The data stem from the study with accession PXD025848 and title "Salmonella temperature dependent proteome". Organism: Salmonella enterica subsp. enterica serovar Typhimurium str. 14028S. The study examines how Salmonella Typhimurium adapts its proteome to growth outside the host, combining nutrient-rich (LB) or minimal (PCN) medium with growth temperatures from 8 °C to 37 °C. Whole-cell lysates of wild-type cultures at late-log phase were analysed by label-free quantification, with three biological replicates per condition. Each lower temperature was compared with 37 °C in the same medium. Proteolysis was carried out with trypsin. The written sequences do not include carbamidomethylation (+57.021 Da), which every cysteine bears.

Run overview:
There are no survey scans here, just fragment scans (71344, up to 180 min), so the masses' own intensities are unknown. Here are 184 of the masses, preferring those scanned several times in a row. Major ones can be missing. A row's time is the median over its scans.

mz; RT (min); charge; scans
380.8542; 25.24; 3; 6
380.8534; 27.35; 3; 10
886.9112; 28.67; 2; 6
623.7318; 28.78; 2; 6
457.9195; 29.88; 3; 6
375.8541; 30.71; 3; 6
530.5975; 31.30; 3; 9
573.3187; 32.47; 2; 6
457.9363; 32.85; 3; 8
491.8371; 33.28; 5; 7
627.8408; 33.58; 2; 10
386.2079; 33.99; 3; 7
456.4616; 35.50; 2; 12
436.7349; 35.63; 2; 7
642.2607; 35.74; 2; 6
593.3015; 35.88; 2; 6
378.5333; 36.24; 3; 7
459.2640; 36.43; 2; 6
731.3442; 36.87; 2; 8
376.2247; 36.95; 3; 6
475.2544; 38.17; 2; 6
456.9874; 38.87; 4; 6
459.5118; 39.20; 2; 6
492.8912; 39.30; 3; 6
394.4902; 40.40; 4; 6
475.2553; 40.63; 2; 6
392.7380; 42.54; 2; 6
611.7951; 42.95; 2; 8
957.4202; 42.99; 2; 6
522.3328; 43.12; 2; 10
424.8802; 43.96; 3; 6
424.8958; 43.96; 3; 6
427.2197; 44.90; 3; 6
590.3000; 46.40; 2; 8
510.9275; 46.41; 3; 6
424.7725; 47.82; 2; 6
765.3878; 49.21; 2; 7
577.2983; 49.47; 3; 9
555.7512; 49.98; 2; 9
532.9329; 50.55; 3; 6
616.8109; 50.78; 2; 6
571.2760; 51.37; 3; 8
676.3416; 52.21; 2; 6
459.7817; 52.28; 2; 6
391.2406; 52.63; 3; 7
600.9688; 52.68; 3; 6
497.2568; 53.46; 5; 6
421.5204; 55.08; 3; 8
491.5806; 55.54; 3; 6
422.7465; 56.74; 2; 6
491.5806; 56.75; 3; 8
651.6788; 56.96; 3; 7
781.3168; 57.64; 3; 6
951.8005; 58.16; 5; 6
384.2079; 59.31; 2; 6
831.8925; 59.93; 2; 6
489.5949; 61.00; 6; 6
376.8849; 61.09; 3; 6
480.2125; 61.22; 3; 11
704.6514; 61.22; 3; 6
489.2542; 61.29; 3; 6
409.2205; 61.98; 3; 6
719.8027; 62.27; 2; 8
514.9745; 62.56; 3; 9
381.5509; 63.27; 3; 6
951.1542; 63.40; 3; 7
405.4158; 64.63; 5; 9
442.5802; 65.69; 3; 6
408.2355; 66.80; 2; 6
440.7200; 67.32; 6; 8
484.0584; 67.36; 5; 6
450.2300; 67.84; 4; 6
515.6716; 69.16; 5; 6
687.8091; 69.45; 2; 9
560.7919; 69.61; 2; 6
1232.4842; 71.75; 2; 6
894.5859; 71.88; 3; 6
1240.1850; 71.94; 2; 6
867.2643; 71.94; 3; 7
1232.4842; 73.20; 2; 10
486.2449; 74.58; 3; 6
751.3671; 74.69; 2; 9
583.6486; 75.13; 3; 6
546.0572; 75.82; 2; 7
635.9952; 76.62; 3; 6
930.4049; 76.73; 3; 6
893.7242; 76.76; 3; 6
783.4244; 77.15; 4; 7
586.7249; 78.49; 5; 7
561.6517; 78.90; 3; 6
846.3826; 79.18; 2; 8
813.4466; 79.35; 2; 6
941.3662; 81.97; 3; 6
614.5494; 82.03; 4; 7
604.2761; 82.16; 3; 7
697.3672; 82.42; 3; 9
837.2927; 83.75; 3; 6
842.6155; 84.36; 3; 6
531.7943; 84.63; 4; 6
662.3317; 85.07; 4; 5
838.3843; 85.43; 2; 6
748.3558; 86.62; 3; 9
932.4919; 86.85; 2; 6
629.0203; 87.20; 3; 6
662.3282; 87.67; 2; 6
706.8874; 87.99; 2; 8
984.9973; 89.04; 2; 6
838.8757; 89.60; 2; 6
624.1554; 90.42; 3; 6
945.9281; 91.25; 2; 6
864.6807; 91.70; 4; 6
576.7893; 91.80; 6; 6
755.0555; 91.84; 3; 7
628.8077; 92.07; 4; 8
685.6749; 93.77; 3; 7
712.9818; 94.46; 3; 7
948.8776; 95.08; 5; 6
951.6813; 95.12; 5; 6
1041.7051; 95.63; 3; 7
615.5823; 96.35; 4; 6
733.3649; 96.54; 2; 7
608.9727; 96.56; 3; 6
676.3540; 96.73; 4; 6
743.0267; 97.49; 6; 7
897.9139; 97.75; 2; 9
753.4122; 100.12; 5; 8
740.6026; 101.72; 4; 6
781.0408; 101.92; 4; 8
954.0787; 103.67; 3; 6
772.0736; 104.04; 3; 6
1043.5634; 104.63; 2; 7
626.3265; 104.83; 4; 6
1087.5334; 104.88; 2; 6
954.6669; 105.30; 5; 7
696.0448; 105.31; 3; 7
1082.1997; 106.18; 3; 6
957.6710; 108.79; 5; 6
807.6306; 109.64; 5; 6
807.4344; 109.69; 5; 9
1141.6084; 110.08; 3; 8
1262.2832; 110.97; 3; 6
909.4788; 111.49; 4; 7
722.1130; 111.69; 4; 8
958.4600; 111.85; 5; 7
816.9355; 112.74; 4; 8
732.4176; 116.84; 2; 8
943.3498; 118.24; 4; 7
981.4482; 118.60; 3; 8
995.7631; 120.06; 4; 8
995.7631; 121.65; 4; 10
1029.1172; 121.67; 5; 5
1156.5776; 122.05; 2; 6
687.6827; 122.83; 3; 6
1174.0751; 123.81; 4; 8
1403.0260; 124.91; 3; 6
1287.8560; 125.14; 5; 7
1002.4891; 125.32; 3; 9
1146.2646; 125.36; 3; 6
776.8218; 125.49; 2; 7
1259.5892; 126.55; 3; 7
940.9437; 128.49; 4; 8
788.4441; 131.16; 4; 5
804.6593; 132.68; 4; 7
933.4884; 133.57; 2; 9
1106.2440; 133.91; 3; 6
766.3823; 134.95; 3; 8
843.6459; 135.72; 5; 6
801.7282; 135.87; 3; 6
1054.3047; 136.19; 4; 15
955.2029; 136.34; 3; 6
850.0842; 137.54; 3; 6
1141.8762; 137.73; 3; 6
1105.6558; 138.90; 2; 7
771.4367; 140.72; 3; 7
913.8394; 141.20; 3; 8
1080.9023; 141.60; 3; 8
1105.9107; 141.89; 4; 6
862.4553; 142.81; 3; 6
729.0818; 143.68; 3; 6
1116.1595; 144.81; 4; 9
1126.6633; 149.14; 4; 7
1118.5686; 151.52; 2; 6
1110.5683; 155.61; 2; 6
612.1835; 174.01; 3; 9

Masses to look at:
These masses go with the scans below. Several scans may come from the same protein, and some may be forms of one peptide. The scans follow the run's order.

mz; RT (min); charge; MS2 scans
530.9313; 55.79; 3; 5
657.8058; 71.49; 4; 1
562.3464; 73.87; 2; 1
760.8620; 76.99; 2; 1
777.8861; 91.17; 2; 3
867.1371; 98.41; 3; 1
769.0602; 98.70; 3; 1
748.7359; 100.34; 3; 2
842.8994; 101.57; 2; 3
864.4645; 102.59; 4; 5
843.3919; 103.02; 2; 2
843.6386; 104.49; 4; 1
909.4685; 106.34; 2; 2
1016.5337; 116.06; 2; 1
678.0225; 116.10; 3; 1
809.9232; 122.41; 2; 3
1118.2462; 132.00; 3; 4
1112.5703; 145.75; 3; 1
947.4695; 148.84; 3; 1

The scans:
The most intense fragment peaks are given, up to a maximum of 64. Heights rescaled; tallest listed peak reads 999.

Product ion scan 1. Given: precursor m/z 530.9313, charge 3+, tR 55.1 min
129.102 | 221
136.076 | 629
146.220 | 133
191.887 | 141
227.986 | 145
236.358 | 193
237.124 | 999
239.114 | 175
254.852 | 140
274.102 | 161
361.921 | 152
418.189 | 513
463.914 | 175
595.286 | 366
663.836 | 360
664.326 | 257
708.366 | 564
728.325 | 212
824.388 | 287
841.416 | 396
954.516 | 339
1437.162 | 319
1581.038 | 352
Identified fragments: 239.11 y4²⁺, 728.33 y6, 841.42 y7, 954.52 y8, 663.84 y12²⁺, 129.10 y1-H2O, 824.39 y7-NH3, 237.12 a2, 274.10 internal GSE, 136.08 immonium Y
Best hit: TYGSEVILNHENSK
Reliability: 0.90
Other contenders: none
From: Glutathione hydrolase proenzyme (ggt, A0A0F6B816)

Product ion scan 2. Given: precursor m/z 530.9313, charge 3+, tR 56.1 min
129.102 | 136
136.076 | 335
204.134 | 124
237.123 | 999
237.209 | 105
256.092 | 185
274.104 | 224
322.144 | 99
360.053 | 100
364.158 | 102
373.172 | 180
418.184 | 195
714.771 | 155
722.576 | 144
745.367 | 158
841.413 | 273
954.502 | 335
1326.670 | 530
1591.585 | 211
Identified fragments: 841.41 y7, 954.50 y8, 1326.67 y12, 745.37 y13²⁺, 322.14 b3, 129.10 y1-H2O, 237.12 a2, 256.09 internal GSE-H2O, 274.10 internal GSE, 373.17 internal GSEV, 136.08 immonium Y
Best hit: TYGSEVILNHENSK
Reliability: 0.90
Other contenders: none
From: Glutathione hydrolase proenzyme (ggt, A0A0F6B816)

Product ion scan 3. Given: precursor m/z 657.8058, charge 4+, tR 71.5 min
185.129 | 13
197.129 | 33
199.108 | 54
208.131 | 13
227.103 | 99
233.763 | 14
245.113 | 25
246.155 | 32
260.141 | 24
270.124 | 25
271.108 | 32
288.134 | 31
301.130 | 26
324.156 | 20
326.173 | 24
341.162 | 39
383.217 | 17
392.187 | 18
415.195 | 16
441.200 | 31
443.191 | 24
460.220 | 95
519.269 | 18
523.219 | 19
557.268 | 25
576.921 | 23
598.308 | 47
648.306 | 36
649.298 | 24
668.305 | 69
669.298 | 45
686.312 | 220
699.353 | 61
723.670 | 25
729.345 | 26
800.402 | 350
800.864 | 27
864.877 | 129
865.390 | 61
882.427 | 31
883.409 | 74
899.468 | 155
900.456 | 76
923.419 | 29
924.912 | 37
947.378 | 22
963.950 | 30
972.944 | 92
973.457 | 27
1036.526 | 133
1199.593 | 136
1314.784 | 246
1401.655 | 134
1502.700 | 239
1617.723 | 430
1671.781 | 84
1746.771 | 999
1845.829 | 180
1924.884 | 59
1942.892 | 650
Identified fragments: 246.16 y2, 383.22 y3, 598.31 y5, 699.35 y6, 800.40 y7, 899.47 y8, 1036.53 y9, 1199.59 y10, 1401.66 y12, 1502.70 y13, 1617.72 y14, 1746.77 y15, 1845.83 y16, 923.42 y16²⁺, 1942.89 y17, 648.31 y17³⁺, 723.67 y19³⁺, 288.13 b2, 460.22 b4, 557.27 b5, 686.31 b6, 882.43 b8, 392.19 y7-NH3²⁺, 649.30 y11-NH3²⁺, 800.86 y14-NH3²⁺, 864.88 y15-H2O²⁺, 865.39 y15-NH3²⁺, 1924.88 y17-H2O, 270.12 b2-H2O, 341.16 b3-H2O, 668.31 b6-H2O, 260.14 a2, 197.13 internal PV, 199.11 internal TP, 227.10 internal PE, 301.13 internal YH, 324.16 internal PEP, 326.17 internal EPV, 441.20 internal PVED
Best hit: WTATPEPVEDTSDYHVTTSQHAR
Reliability: 0.99
Other contenders: none
From: Translation initiation factor IF-2 (infB, Q9ZF31)

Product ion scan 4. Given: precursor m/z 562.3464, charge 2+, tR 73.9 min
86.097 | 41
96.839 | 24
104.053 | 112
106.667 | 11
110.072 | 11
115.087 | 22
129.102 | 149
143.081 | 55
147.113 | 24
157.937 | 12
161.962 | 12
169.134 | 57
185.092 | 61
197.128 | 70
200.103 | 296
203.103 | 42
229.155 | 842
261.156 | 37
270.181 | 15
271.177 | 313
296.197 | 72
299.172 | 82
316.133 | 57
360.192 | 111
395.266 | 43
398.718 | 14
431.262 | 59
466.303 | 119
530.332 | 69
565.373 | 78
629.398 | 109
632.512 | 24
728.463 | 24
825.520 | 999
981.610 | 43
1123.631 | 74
Identified fragments: 147.11 y1, 261.16 y2, 431.26 y4, 530.33 y5, 629.40 y6, 728.46 y7, 825.52 y8, 981.61 y10, 143.08 b2, 200.10 b3, 299.17 b4, 129.10 y1-H2O, 115.09 a2, 271.18 a4, 169.13 internal VP-CO, 197.13 internal VP, 270.18 internal VVA, 296.20 internal VPV, 395.27 internal VPVV, 466.30 internal PVVVA, 565.37 internal PVVVAV
Best hit: AAGVPVVVAVNK
Reliability: 0.99
Other contenders: none
From: Translation initiation factor IF-2 (infB, Q9ZF31)

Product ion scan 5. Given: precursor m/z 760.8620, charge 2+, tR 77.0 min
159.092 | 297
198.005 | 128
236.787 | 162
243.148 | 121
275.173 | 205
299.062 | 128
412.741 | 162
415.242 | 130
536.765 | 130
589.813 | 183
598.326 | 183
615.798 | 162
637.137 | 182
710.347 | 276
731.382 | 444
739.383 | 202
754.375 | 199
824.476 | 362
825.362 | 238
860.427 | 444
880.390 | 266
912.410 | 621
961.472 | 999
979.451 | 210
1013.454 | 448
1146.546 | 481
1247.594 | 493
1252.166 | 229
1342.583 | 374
Identified fragments: 275.17 y3, 731.38 y7, 860.43 y8, 961.47 y9, 1146.55 y11, 1247.59 y12, 536.77 y10-NH3²⁺, 615.80 y12-NH3²⁺, 159.09 immonium W
Best hit: WSTGQTEAAWQGAK
Reliability: 0.90
Other contenders: none
From: Soluble lytic murein transglycosylase (slt, P39434)
Probably mixed in: VAQIRQQIEEATSDYDREK, 3+, precursor 760.38. Ions: 710.35 y5, 824.48 b7, 912.41 y7, 1013.45 y8

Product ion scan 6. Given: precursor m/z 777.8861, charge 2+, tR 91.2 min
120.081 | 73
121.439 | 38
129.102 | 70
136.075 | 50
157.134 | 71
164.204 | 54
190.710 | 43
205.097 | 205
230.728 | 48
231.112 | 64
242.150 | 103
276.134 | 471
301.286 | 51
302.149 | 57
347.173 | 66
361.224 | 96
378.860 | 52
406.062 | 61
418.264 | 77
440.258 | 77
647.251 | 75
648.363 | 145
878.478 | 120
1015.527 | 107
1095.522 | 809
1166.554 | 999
Identified fragments: 418.26 y4, 648.36 y6, 878.48 y8, 1095.52 y10, 1166.55 y11, 205.10 b2, 276.13 b3, 129.10 y1-H2O, 242.15 internal GAI, 120.08 immonium F
Best hit: FGAIAGCMVTEGTIK
Reliability: 0.99
Other contenders: none
From: Translation initiation factor IF-2 (infB, Q9ZF31)

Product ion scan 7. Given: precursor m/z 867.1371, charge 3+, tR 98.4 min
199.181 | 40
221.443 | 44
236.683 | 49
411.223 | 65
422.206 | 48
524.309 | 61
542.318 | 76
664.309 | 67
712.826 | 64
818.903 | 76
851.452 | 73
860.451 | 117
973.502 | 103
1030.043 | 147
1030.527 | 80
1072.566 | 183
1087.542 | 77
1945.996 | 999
Identified fragments: 973.50 y9, 1072.57 y10, 1946.00 y18, 1030.04 y19-H2O²⁺, 1030.53 y19-NH3²⁺
Best hit: VVRPAMKLAEEGFVVNDALANDLK
Reliability: 0.60
Other contenders: none
From: Glutathione hydrolase proenzyme (ggt, A0A0F6B816), if the peptide is right

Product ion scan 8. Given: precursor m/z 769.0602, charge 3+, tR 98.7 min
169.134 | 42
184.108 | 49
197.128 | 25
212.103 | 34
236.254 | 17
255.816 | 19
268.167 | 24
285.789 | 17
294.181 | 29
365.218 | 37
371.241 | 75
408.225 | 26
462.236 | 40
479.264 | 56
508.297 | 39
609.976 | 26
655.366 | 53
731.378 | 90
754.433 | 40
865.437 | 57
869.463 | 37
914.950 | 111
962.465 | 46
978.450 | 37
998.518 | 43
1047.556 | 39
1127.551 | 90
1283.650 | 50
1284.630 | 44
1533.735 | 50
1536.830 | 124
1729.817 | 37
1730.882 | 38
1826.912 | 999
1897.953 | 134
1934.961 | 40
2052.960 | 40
Identified fragments: 371.24 y3, 508.30 y4, 655.37 y5, 754.43 y6, 869.46 y7, 998.52 y8, 1127.55 y9, 1283.65 y11, 1533.74 y13, 865.44 y15²⁺, 1826.91 y16, 1897.95 y17, 1047.56 y19²⁺, 212.10 b2, 408.23 b4, 479.26 b5, 1934.96 b18, 462.24 b5-NH3, 184.11 a2, 169.13 internal PV-CO, 197.13 internal PV, 268.17 internal PVA, 294.18 internal PPV, 365.22 internal PPVA
Best hit: NPPVAPPVSYGVEEDVFHPVR
Reliability: 0.99
Other contenders: none
From: Glutathione hydrolase proenzyme (ggt, A0A0F6B816)

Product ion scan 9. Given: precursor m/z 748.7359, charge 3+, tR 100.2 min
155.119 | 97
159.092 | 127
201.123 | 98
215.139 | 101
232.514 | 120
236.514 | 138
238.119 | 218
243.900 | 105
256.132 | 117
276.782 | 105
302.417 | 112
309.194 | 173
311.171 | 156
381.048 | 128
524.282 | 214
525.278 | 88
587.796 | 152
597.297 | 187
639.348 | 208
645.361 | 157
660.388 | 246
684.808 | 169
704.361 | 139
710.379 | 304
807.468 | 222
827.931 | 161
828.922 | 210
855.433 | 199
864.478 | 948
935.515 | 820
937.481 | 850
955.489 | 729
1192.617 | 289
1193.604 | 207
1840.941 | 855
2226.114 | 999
Identified fragments: 660.39 y6, 807.47 y7, 864.48 y8, 935.52 y9, 645.36 y13²⁺, 201.12 b2, 639.35 b6, 710.38 b7, 955.49 b10, 311.17 b6-H2O²⁺, 937.48 b10-H2O, 1192.62 b13-H2O, 215.14 internal LT
Best hit: SLTSHLASGTPGTVAGFSLALEK
Reliability: 0.90
Other contenders: none
From: Glutathione hydrolase proenzyme (ggt, A0A0F6B816)

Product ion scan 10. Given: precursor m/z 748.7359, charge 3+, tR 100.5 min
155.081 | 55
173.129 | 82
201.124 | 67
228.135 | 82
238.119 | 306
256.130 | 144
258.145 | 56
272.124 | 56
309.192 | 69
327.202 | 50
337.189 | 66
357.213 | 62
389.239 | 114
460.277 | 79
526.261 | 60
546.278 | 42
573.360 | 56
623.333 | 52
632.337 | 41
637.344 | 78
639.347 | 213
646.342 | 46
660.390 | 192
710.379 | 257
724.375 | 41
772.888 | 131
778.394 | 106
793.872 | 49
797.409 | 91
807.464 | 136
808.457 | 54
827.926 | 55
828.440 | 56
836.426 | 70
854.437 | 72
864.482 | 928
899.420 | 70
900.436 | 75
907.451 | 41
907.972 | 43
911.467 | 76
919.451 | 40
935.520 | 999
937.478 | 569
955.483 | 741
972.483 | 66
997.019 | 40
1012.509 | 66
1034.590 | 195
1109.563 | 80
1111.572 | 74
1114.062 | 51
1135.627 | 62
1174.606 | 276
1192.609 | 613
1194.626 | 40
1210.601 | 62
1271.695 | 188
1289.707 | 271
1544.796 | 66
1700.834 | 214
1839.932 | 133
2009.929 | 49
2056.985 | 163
The same precursor as scan 9 and at about the same time. The peaks in common include scan 9's b2, b6, b7, b10, y6, y7, y8 and y9.
Identified fragments: 389.24 y3, 460.28 y4, 573.36 y5, 660.39 y6, 807.46 y7, 864.48 y8, 935.52 y9, 1034.59 y10, 1135.63 y11, 1289.71 y13, 201.12 b2, 526.26 b5, 639.35 b6, 710.38 b7, 797.41 b8, 854.44 b9, 955.48 b10, 1109.56 b12, 1210.60 b13, 836.43 b18²⁺, 258.15 y2-H2O, 1271.70 y13-H2O, 937.48 b10-H2O, 546.28 b12-H2O²⁺, 1192.61 b13-H2O, 646.34 b14-H2O²⁺, 173.13 a2, 155.08 internal PG, 228.14 internal VAG, 238.12 internal GTP-H2O, 256.13 internal GTP
Best hit: SLTSHLASGTPGTVAGFSLALEK
Reliability: 0.99
Other contenders: none
From: Glutathione hydrolase proenzyme (ggt, A0A0F6B816)

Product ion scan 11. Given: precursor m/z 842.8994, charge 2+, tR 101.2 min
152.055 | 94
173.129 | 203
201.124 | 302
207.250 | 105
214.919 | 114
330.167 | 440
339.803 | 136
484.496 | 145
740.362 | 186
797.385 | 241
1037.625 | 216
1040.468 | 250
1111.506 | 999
Identified fragments: 740.36 y6, 797.39 y7, 1040.47 y9, 1111.51 y10, 201.12 b2, 330.17 b3, 173.13 a2
Best hit: SLEMIAENGPDAFYK
Reliability: 0.90
Other contenders: none
From: Glutathione hydrolase proenzyme (ggt, A0A0F6B816)

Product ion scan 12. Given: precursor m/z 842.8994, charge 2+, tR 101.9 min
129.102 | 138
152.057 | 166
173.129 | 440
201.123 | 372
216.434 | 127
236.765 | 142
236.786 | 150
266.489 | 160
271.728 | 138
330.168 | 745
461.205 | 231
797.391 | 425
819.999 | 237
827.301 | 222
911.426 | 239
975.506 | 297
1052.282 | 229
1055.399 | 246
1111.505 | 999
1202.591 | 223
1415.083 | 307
The same precursor as scan 11. Shared peaks include that scan's b2, b3, y7 and y10.
Identified fragments: 797.39 y7, 911.43 y8, 1111.51 y10, 201.12 b2, 330.17 b3, 461.21 b4, 129.10 y1-H2O, 173.13 a2
Best hit: SLEMIAENGPDAFYK
Reliability: 0.90
Other contenders: none
From: Glutathione hydrolase proenzyme (ggt, A0A0F6B816)

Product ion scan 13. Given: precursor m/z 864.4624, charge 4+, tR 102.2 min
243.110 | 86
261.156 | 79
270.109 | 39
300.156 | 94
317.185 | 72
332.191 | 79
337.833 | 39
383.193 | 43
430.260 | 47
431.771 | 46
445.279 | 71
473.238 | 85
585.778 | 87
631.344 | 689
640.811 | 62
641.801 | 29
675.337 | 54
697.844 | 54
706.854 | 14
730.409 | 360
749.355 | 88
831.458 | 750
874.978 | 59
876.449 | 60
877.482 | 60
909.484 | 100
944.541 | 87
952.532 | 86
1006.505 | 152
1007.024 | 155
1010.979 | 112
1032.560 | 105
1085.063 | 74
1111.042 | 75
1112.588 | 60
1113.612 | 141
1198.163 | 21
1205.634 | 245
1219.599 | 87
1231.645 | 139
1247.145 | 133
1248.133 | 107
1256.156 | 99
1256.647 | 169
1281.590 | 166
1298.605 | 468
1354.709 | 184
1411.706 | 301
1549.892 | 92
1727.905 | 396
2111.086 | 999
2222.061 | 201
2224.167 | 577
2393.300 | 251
Identified fragments: 261.16 y2, 332.19 y3, 445.28 y4, 631.34 y6, 730.41 y7, 831.46 y8, 944.54 y9, 1231.65 y12, 1113.61 y21²⁺, 473.24 b5, 1006.51 b19²⁺, 2111.09 b20, 2224.17 b21, 1112.59 b21²⁺, 1205.63 b23²⁺, 1256.16 b24²⁺, 1411.71 b14-NH3, 1247.15 b24-H2O²⁺, 1354.71 b26-NH3²⁺, 300.16 internal IGE, 1256.65 b24²⁺ iso1
Best hit: GSSLQQGFQKPAQAVNRDVVIGETITVGELANK
Reliability: 0.90
Other contenders: none
From: Translation initiation factor IF-2 (infB, Q9ZF31)

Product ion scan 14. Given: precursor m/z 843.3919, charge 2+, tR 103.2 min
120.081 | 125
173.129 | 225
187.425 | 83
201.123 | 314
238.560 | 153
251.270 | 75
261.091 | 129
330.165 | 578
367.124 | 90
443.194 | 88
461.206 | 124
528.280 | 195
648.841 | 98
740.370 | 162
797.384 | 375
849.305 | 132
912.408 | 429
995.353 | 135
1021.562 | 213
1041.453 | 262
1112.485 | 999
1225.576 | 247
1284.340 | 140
Against scan 11, this peptide measures about 0.98 Da heavier. The peaks in common include scan 11's b2, b3, y6 and y7. Shifted by that mass: scan 11's y9 to 1041.45, y10 to 1112.49.
Identified fragments: 528.28 y4, 740.37 y6, 797.38 y7, 912.41 y8, 1041.45 y9, 1112.49 y10, 1225.58 y11, 201.12 b2, 330.17 b3, 461.21 b4, 443.19 b4-H2O, 173.13 a2, 261.09 internal EM, 120.08 immonium F
Best hit: SLEMIAEN[Deamidated]GPDAFYK
Reliability: 0.99
Other contenders: none
From: Glutathione hydrolase proenzyme (ggt, A0A0F6B816)

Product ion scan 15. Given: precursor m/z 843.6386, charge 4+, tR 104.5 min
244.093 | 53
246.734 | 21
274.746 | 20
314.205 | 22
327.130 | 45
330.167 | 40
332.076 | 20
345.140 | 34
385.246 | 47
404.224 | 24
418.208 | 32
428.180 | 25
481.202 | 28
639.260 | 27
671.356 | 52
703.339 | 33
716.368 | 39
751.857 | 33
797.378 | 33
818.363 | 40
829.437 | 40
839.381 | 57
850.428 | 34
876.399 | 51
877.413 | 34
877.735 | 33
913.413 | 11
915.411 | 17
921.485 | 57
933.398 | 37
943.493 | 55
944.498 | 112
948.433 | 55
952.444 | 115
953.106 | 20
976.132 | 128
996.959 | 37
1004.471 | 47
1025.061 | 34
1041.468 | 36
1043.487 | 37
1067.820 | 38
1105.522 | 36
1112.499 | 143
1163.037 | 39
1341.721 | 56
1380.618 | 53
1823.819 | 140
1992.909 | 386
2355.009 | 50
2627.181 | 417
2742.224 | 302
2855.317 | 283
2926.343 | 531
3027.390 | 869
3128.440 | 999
Identified fragments: 703.34 y7, 818.36 y8, 933.40 y9, 948.43 y18²⁺, 1992.91 y19, 996.96 y19²⁺, 2627.18 y24, 876.40 y24³⁺, 2742.22 y25, 2855.32 y26, 952.44 y26³⁺, 2926.34 y27, 976.13 y27³⁺, 3027.39 y28, 3128.44 y29, 1043.49 y29³⁺, 244.09 b3, 345.14 b4, 327.13 b4-H2O, 428.18 b5-H2O, 839.38 p-NH3⁴⁺
Best hit: DGATTAIDFREMAPAGATRDMFLDDQGNADAK
Reliability: 0.90
Other contenders: none
From: Glutathione hydrolase proenzyme (ggt, A0A0F6B816)
Probably mixed in: SILAVTNEPDVDQTVVQQAVQDR, 3+, precursor 842.43. Ions: 314.21 b3, 385.25 b4, 418.21 y3, 716.37 y6, 943.49 y8

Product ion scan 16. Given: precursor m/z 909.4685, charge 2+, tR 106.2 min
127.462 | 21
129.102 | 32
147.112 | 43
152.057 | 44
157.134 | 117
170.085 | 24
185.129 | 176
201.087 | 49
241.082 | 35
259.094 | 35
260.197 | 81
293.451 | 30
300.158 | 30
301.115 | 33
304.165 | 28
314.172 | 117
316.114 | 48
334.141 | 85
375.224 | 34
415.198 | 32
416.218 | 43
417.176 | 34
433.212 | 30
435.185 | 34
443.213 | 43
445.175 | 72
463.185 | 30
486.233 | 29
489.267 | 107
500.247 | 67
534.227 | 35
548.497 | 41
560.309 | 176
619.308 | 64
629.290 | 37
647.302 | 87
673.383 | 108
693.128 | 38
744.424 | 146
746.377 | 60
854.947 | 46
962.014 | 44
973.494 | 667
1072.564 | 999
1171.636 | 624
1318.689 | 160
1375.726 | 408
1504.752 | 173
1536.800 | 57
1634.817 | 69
Identified fragments: 147.11 y1, 260.20 y2, 375.22 y3, 489.27 y4, 560.31 y5, 673.38 y6, 744.42 y7, 973.49 y9, 1072.56 y10, 1171.64 y11, 1318.69 y12, 1375.73 y13, 1504.75 y14, 185.13 b2, 314.17 b3, 443.21 b4, 647.30 b6, 746.38 b7, 129.10 y1-H2O, 629.29 b6-H2O, 157.13 a2, 619.31 a6, 201.09 internal AE, 241.08 internal EE-H2O, 259.09 internal EE, 301.12 internal NDA, 304.17 internal GFV, 316.11 internal EEG, 334.14 internal EGF, 463.19 internal EEGF
Best hit: LAEEGFVVNDALANDLK
Reliability: 0.99
Other contenders: none
From: Glutathione hydrolase proenzyme (ggt, A0A0F6B816)

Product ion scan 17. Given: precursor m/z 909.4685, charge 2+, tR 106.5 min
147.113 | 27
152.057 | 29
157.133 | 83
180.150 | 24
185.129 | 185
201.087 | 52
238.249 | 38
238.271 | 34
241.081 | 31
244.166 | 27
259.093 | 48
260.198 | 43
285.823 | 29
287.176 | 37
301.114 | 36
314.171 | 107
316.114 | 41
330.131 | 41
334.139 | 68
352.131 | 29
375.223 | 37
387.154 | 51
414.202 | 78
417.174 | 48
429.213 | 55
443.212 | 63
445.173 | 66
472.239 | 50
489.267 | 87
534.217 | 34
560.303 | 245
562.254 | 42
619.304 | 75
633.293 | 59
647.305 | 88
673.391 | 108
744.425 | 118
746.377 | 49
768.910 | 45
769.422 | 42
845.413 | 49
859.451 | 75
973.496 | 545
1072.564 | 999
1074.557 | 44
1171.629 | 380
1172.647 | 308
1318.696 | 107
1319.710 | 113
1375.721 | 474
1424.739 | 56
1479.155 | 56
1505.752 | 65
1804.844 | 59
The same precursor as scan 16 and at about the same time. Shared peaks include scan 16's y5, y6, y7, y9, y10, y11, y12 and y13.
Identified fragments: 147.11 y1, 260.20 y2, 375.22 y3, 489.27 y4, 560.30 y5, 673.39 y6, 744.43 y7, 859.45 y8, 973.50 y9, 1072.56 y10, 1171.63 y11, 1318.70 y12, 1375.72 y13, 185.13 b2, 314.17 b3, 443.21 b4, 647.31 b6, 746.38 b7, 472.24 y4-NH3, 157.13 a2, 201.09 internal AE, 241.08 internal EE-H2O, 259.09 internal EE, 301.11 internal NDA, 316.11 internal EEG, 330.13 internal AEE, 334.14 internal EGF, 387.15 internal AEEG, 1319.71 y12 iso1
Best hit: LAEEGFVVNDALANDLK
Reliability: 0.99
Other contenders: none
From: Glutathione hydrolase proenzyme (ggt, A0A0F6B816)

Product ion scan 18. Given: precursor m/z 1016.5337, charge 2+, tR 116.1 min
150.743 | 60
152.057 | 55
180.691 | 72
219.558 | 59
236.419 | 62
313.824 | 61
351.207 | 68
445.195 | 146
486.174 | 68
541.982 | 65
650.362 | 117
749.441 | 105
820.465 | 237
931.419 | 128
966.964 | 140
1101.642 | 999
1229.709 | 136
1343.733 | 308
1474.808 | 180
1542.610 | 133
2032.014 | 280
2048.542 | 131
Identified fragments: 650.36 y5, 749.44 y6, 820.47 y7, 1101.64 y10, 1229.71 y11, 1343.73 y12, 1474.81 y13, 445.20 b4, 931.42 b8
Best hit: ITDDLMNQPAIAVTQFVR
Reliability: 0.90
Other contenders: none
From: Soluble lytic murein transglycosylase (slt, P39434)

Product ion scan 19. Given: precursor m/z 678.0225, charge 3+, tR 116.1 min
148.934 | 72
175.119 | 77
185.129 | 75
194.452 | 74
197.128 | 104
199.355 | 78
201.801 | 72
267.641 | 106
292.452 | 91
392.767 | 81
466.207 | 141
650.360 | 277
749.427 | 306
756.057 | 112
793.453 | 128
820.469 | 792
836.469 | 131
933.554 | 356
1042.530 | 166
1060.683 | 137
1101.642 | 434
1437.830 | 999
Same neutral mass as scan 18, in a different charge state and at about the same time. Recurring here: scan 18's y5, y6, y7 and y10.
Identified fragments: 175.12 y1, 650.36 y5, 749.43 y6, 820.47 y7, 933.55 y8, 1101.64 y10, 197.13 b2-H2O, 185.13 internal AI
Best hit: ITDDLMNQPAIAVTQFVR
Reliability: 0.90
Other contenders: none
From: Soluble lytic murein transglycosylase (slt, P39434)

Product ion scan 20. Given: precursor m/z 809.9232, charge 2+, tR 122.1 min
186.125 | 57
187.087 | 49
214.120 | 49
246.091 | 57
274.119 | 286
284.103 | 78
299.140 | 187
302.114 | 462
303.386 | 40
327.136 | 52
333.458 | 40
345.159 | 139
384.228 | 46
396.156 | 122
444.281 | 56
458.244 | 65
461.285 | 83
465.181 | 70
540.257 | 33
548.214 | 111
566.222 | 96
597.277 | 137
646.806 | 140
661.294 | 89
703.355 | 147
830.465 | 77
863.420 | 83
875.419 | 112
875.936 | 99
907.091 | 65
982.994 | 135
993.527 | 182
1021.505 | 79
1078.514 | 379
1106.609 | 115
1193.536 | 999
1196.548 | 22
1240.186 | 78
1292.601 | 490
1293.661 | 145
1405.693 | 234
Identified fragments: 830.47 y7, 993.53 y8, 1106.61 y9, 327.14 b2, 396.16 b3-H2O, 299.14 a2
Best hit: YYSVIYNLIDEVK
Reliability: 0.85
Other contenders: none
From: Translation initiation factor IF-2 (infB, Q9ZF31)

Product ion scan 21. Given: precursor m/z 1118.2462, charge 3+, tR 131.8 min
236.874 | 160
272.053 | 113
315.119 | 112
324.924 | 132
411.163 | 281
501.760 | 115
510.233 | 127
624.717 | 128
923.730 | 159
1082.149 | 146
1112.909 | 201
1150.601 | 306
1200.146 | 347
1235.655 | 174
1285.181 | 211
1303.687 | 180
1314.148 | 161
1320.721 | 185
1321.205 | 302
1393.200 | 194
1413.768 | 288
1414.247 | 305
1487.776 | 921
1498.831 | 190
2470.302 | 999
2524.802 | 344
Identified fragments: 1487.78 y15, 1150.60 y23²⁺, 1200.15 y24²⁺, 2470.30 y25, 1235.66 y25²⁺, 1285.18 y26²⁺, 1320.72 y27²⁺, 1413.77 y29²⁺, 411.16 b5-NH3, 510.23 b6-NH3
Best hit: QGGNAVDAAVAVGYALAVTHPQAGNLGGGGFMLLR
Reliability: 0.60
Other contenders: none
From: Glutathione hydrolase proenzyme (ggt, A0A0F6B816), if the peptide is right

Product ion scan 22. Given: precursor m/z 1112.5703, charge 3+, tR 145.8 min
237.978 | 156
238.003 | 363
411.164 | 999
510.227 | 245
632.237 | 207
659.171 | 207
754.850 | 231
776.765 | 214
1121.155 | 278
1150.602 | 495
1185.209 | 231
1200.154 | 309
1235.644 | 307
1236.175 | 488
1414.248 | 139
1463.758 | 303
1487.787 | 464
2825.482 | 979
Identified fragments: 1487.79 y15, 1150.60 y23²⁺, 1200.15 y24²⁺, 1235.64 y25²⁺, 411.16 b5, 510.23 b6
Best hit: [Gln->pyro-Glu]-QGGNAVDAAVAVGYALAVTHPQAGNLGGGGFMLLR
Reliability: 0.60
Other contenders: none
From: Glutathione hydrolase proenzyme (ggt, A0A0F6B816), if the peptide is right

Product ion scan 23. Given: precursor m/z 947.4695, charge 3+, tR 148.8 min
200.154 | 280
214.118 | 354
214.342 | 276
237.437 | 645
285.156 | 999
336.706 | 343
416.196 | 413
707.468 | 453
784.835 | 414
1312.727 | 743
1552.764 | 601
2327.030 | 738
Identified fragments: 214.12 b2, 285.16 b3, 416.20 b4, 1552.76 y14-H2O
Best hit: [Carbamyl]-LGAMATINQVIDQETAQLVAEEMGHK
Reliability: 0.40
Other contenders: none
From: Translation initiation factor IF-2 (infB, Q9ZF31), if the peptide is right

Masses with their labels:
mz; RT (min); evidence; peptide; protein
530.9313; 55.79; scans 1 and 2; TYGSEVILNHENSK; ggt
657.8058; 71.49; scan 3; WTATPEPVEDTSDYHVTTSQHAR; infB
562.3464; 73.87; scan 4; AAGVPVVVAVNK; infB
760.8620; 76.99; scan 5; WSTGQTEAAWQGAK; slt
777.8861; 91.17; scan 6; FGAIAGCMVTEGTIK; infB
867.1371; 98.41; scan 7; VVRPAMKLAEEGFVVNDALANDLK (uncertain); ggt, if the peptide is right
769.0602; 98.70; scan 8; NPPVAPPVSYGVEEDVFHPVR; ggt
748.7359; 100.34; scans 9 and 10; SLTSHLASGTPGTVAGFSLALEK; ggt
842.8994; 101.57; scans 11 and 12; SLEMIAENGPDAFYK; ggt
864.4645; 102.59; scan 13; GSSLQQGFQKPAQAVNRDVVIGETITVGELANK; infB
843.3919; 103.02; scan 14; SLEMIAEN[Deamidated]GPDAFYK; ggt
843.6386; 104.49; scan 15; DGATTAIDFREMAPAGATRDMFLDDQGNADAK; ggt
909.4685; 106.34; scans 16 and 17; LAEEGFVVNDALANDLK; ggt
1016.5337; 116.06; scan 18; ITDDLMNQPAIAVTQFVR; slt
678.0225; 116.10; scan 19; ITDDLMNQPAIAVTQFVR; slt
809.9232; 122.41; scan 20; YYSVIYNLIDEVK; infB
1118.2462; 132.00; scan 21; QGGNAVDAAVAVGYALAVTHPQAGNLGGGGFMLLR (uncertain); ggt, if the peptide is right
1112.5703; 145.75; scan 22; [Gln->pyro-Glu]-QGGNAVDAAVAVGYALAVTHPQAGNLGGGGFMLLR (uncertain); ggt, if the peptide is right
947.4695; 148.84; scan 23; [Carbamyl]-LGAMATINQVIDQETAQLVAEEMGHK (only a guess); infB, if the peptide is right

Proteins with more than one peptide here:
- Scans 1, 2, 8, 9, 10, 11, 12, 14, 15, 16 and 17: 6 peptides of Glutathione hydrolase proenzyme (ggt, A0A0F6B816). These scans cover residues 25-45, 105-136, 138-160, 176-206 and 230-244 of its 580 residues. Scans 7, 21 and 22 may belong here too.
- Scans 3, 4, 6, 13 and 20: 5 peptides of Translation initiation factor IF-2 (infB, Q9ZF31). These scans cover residues 217-239, 294-326, 490-501, 769-781 and 811-825 of its 892 residues. Scan 23 may belong here too.
- Scans 5, 18 and 19: 2 peptides of Soluble lytic murein transglycosylase (slt, P39434). These scans cover residues 73-90 and 140-153 of its 645 residues.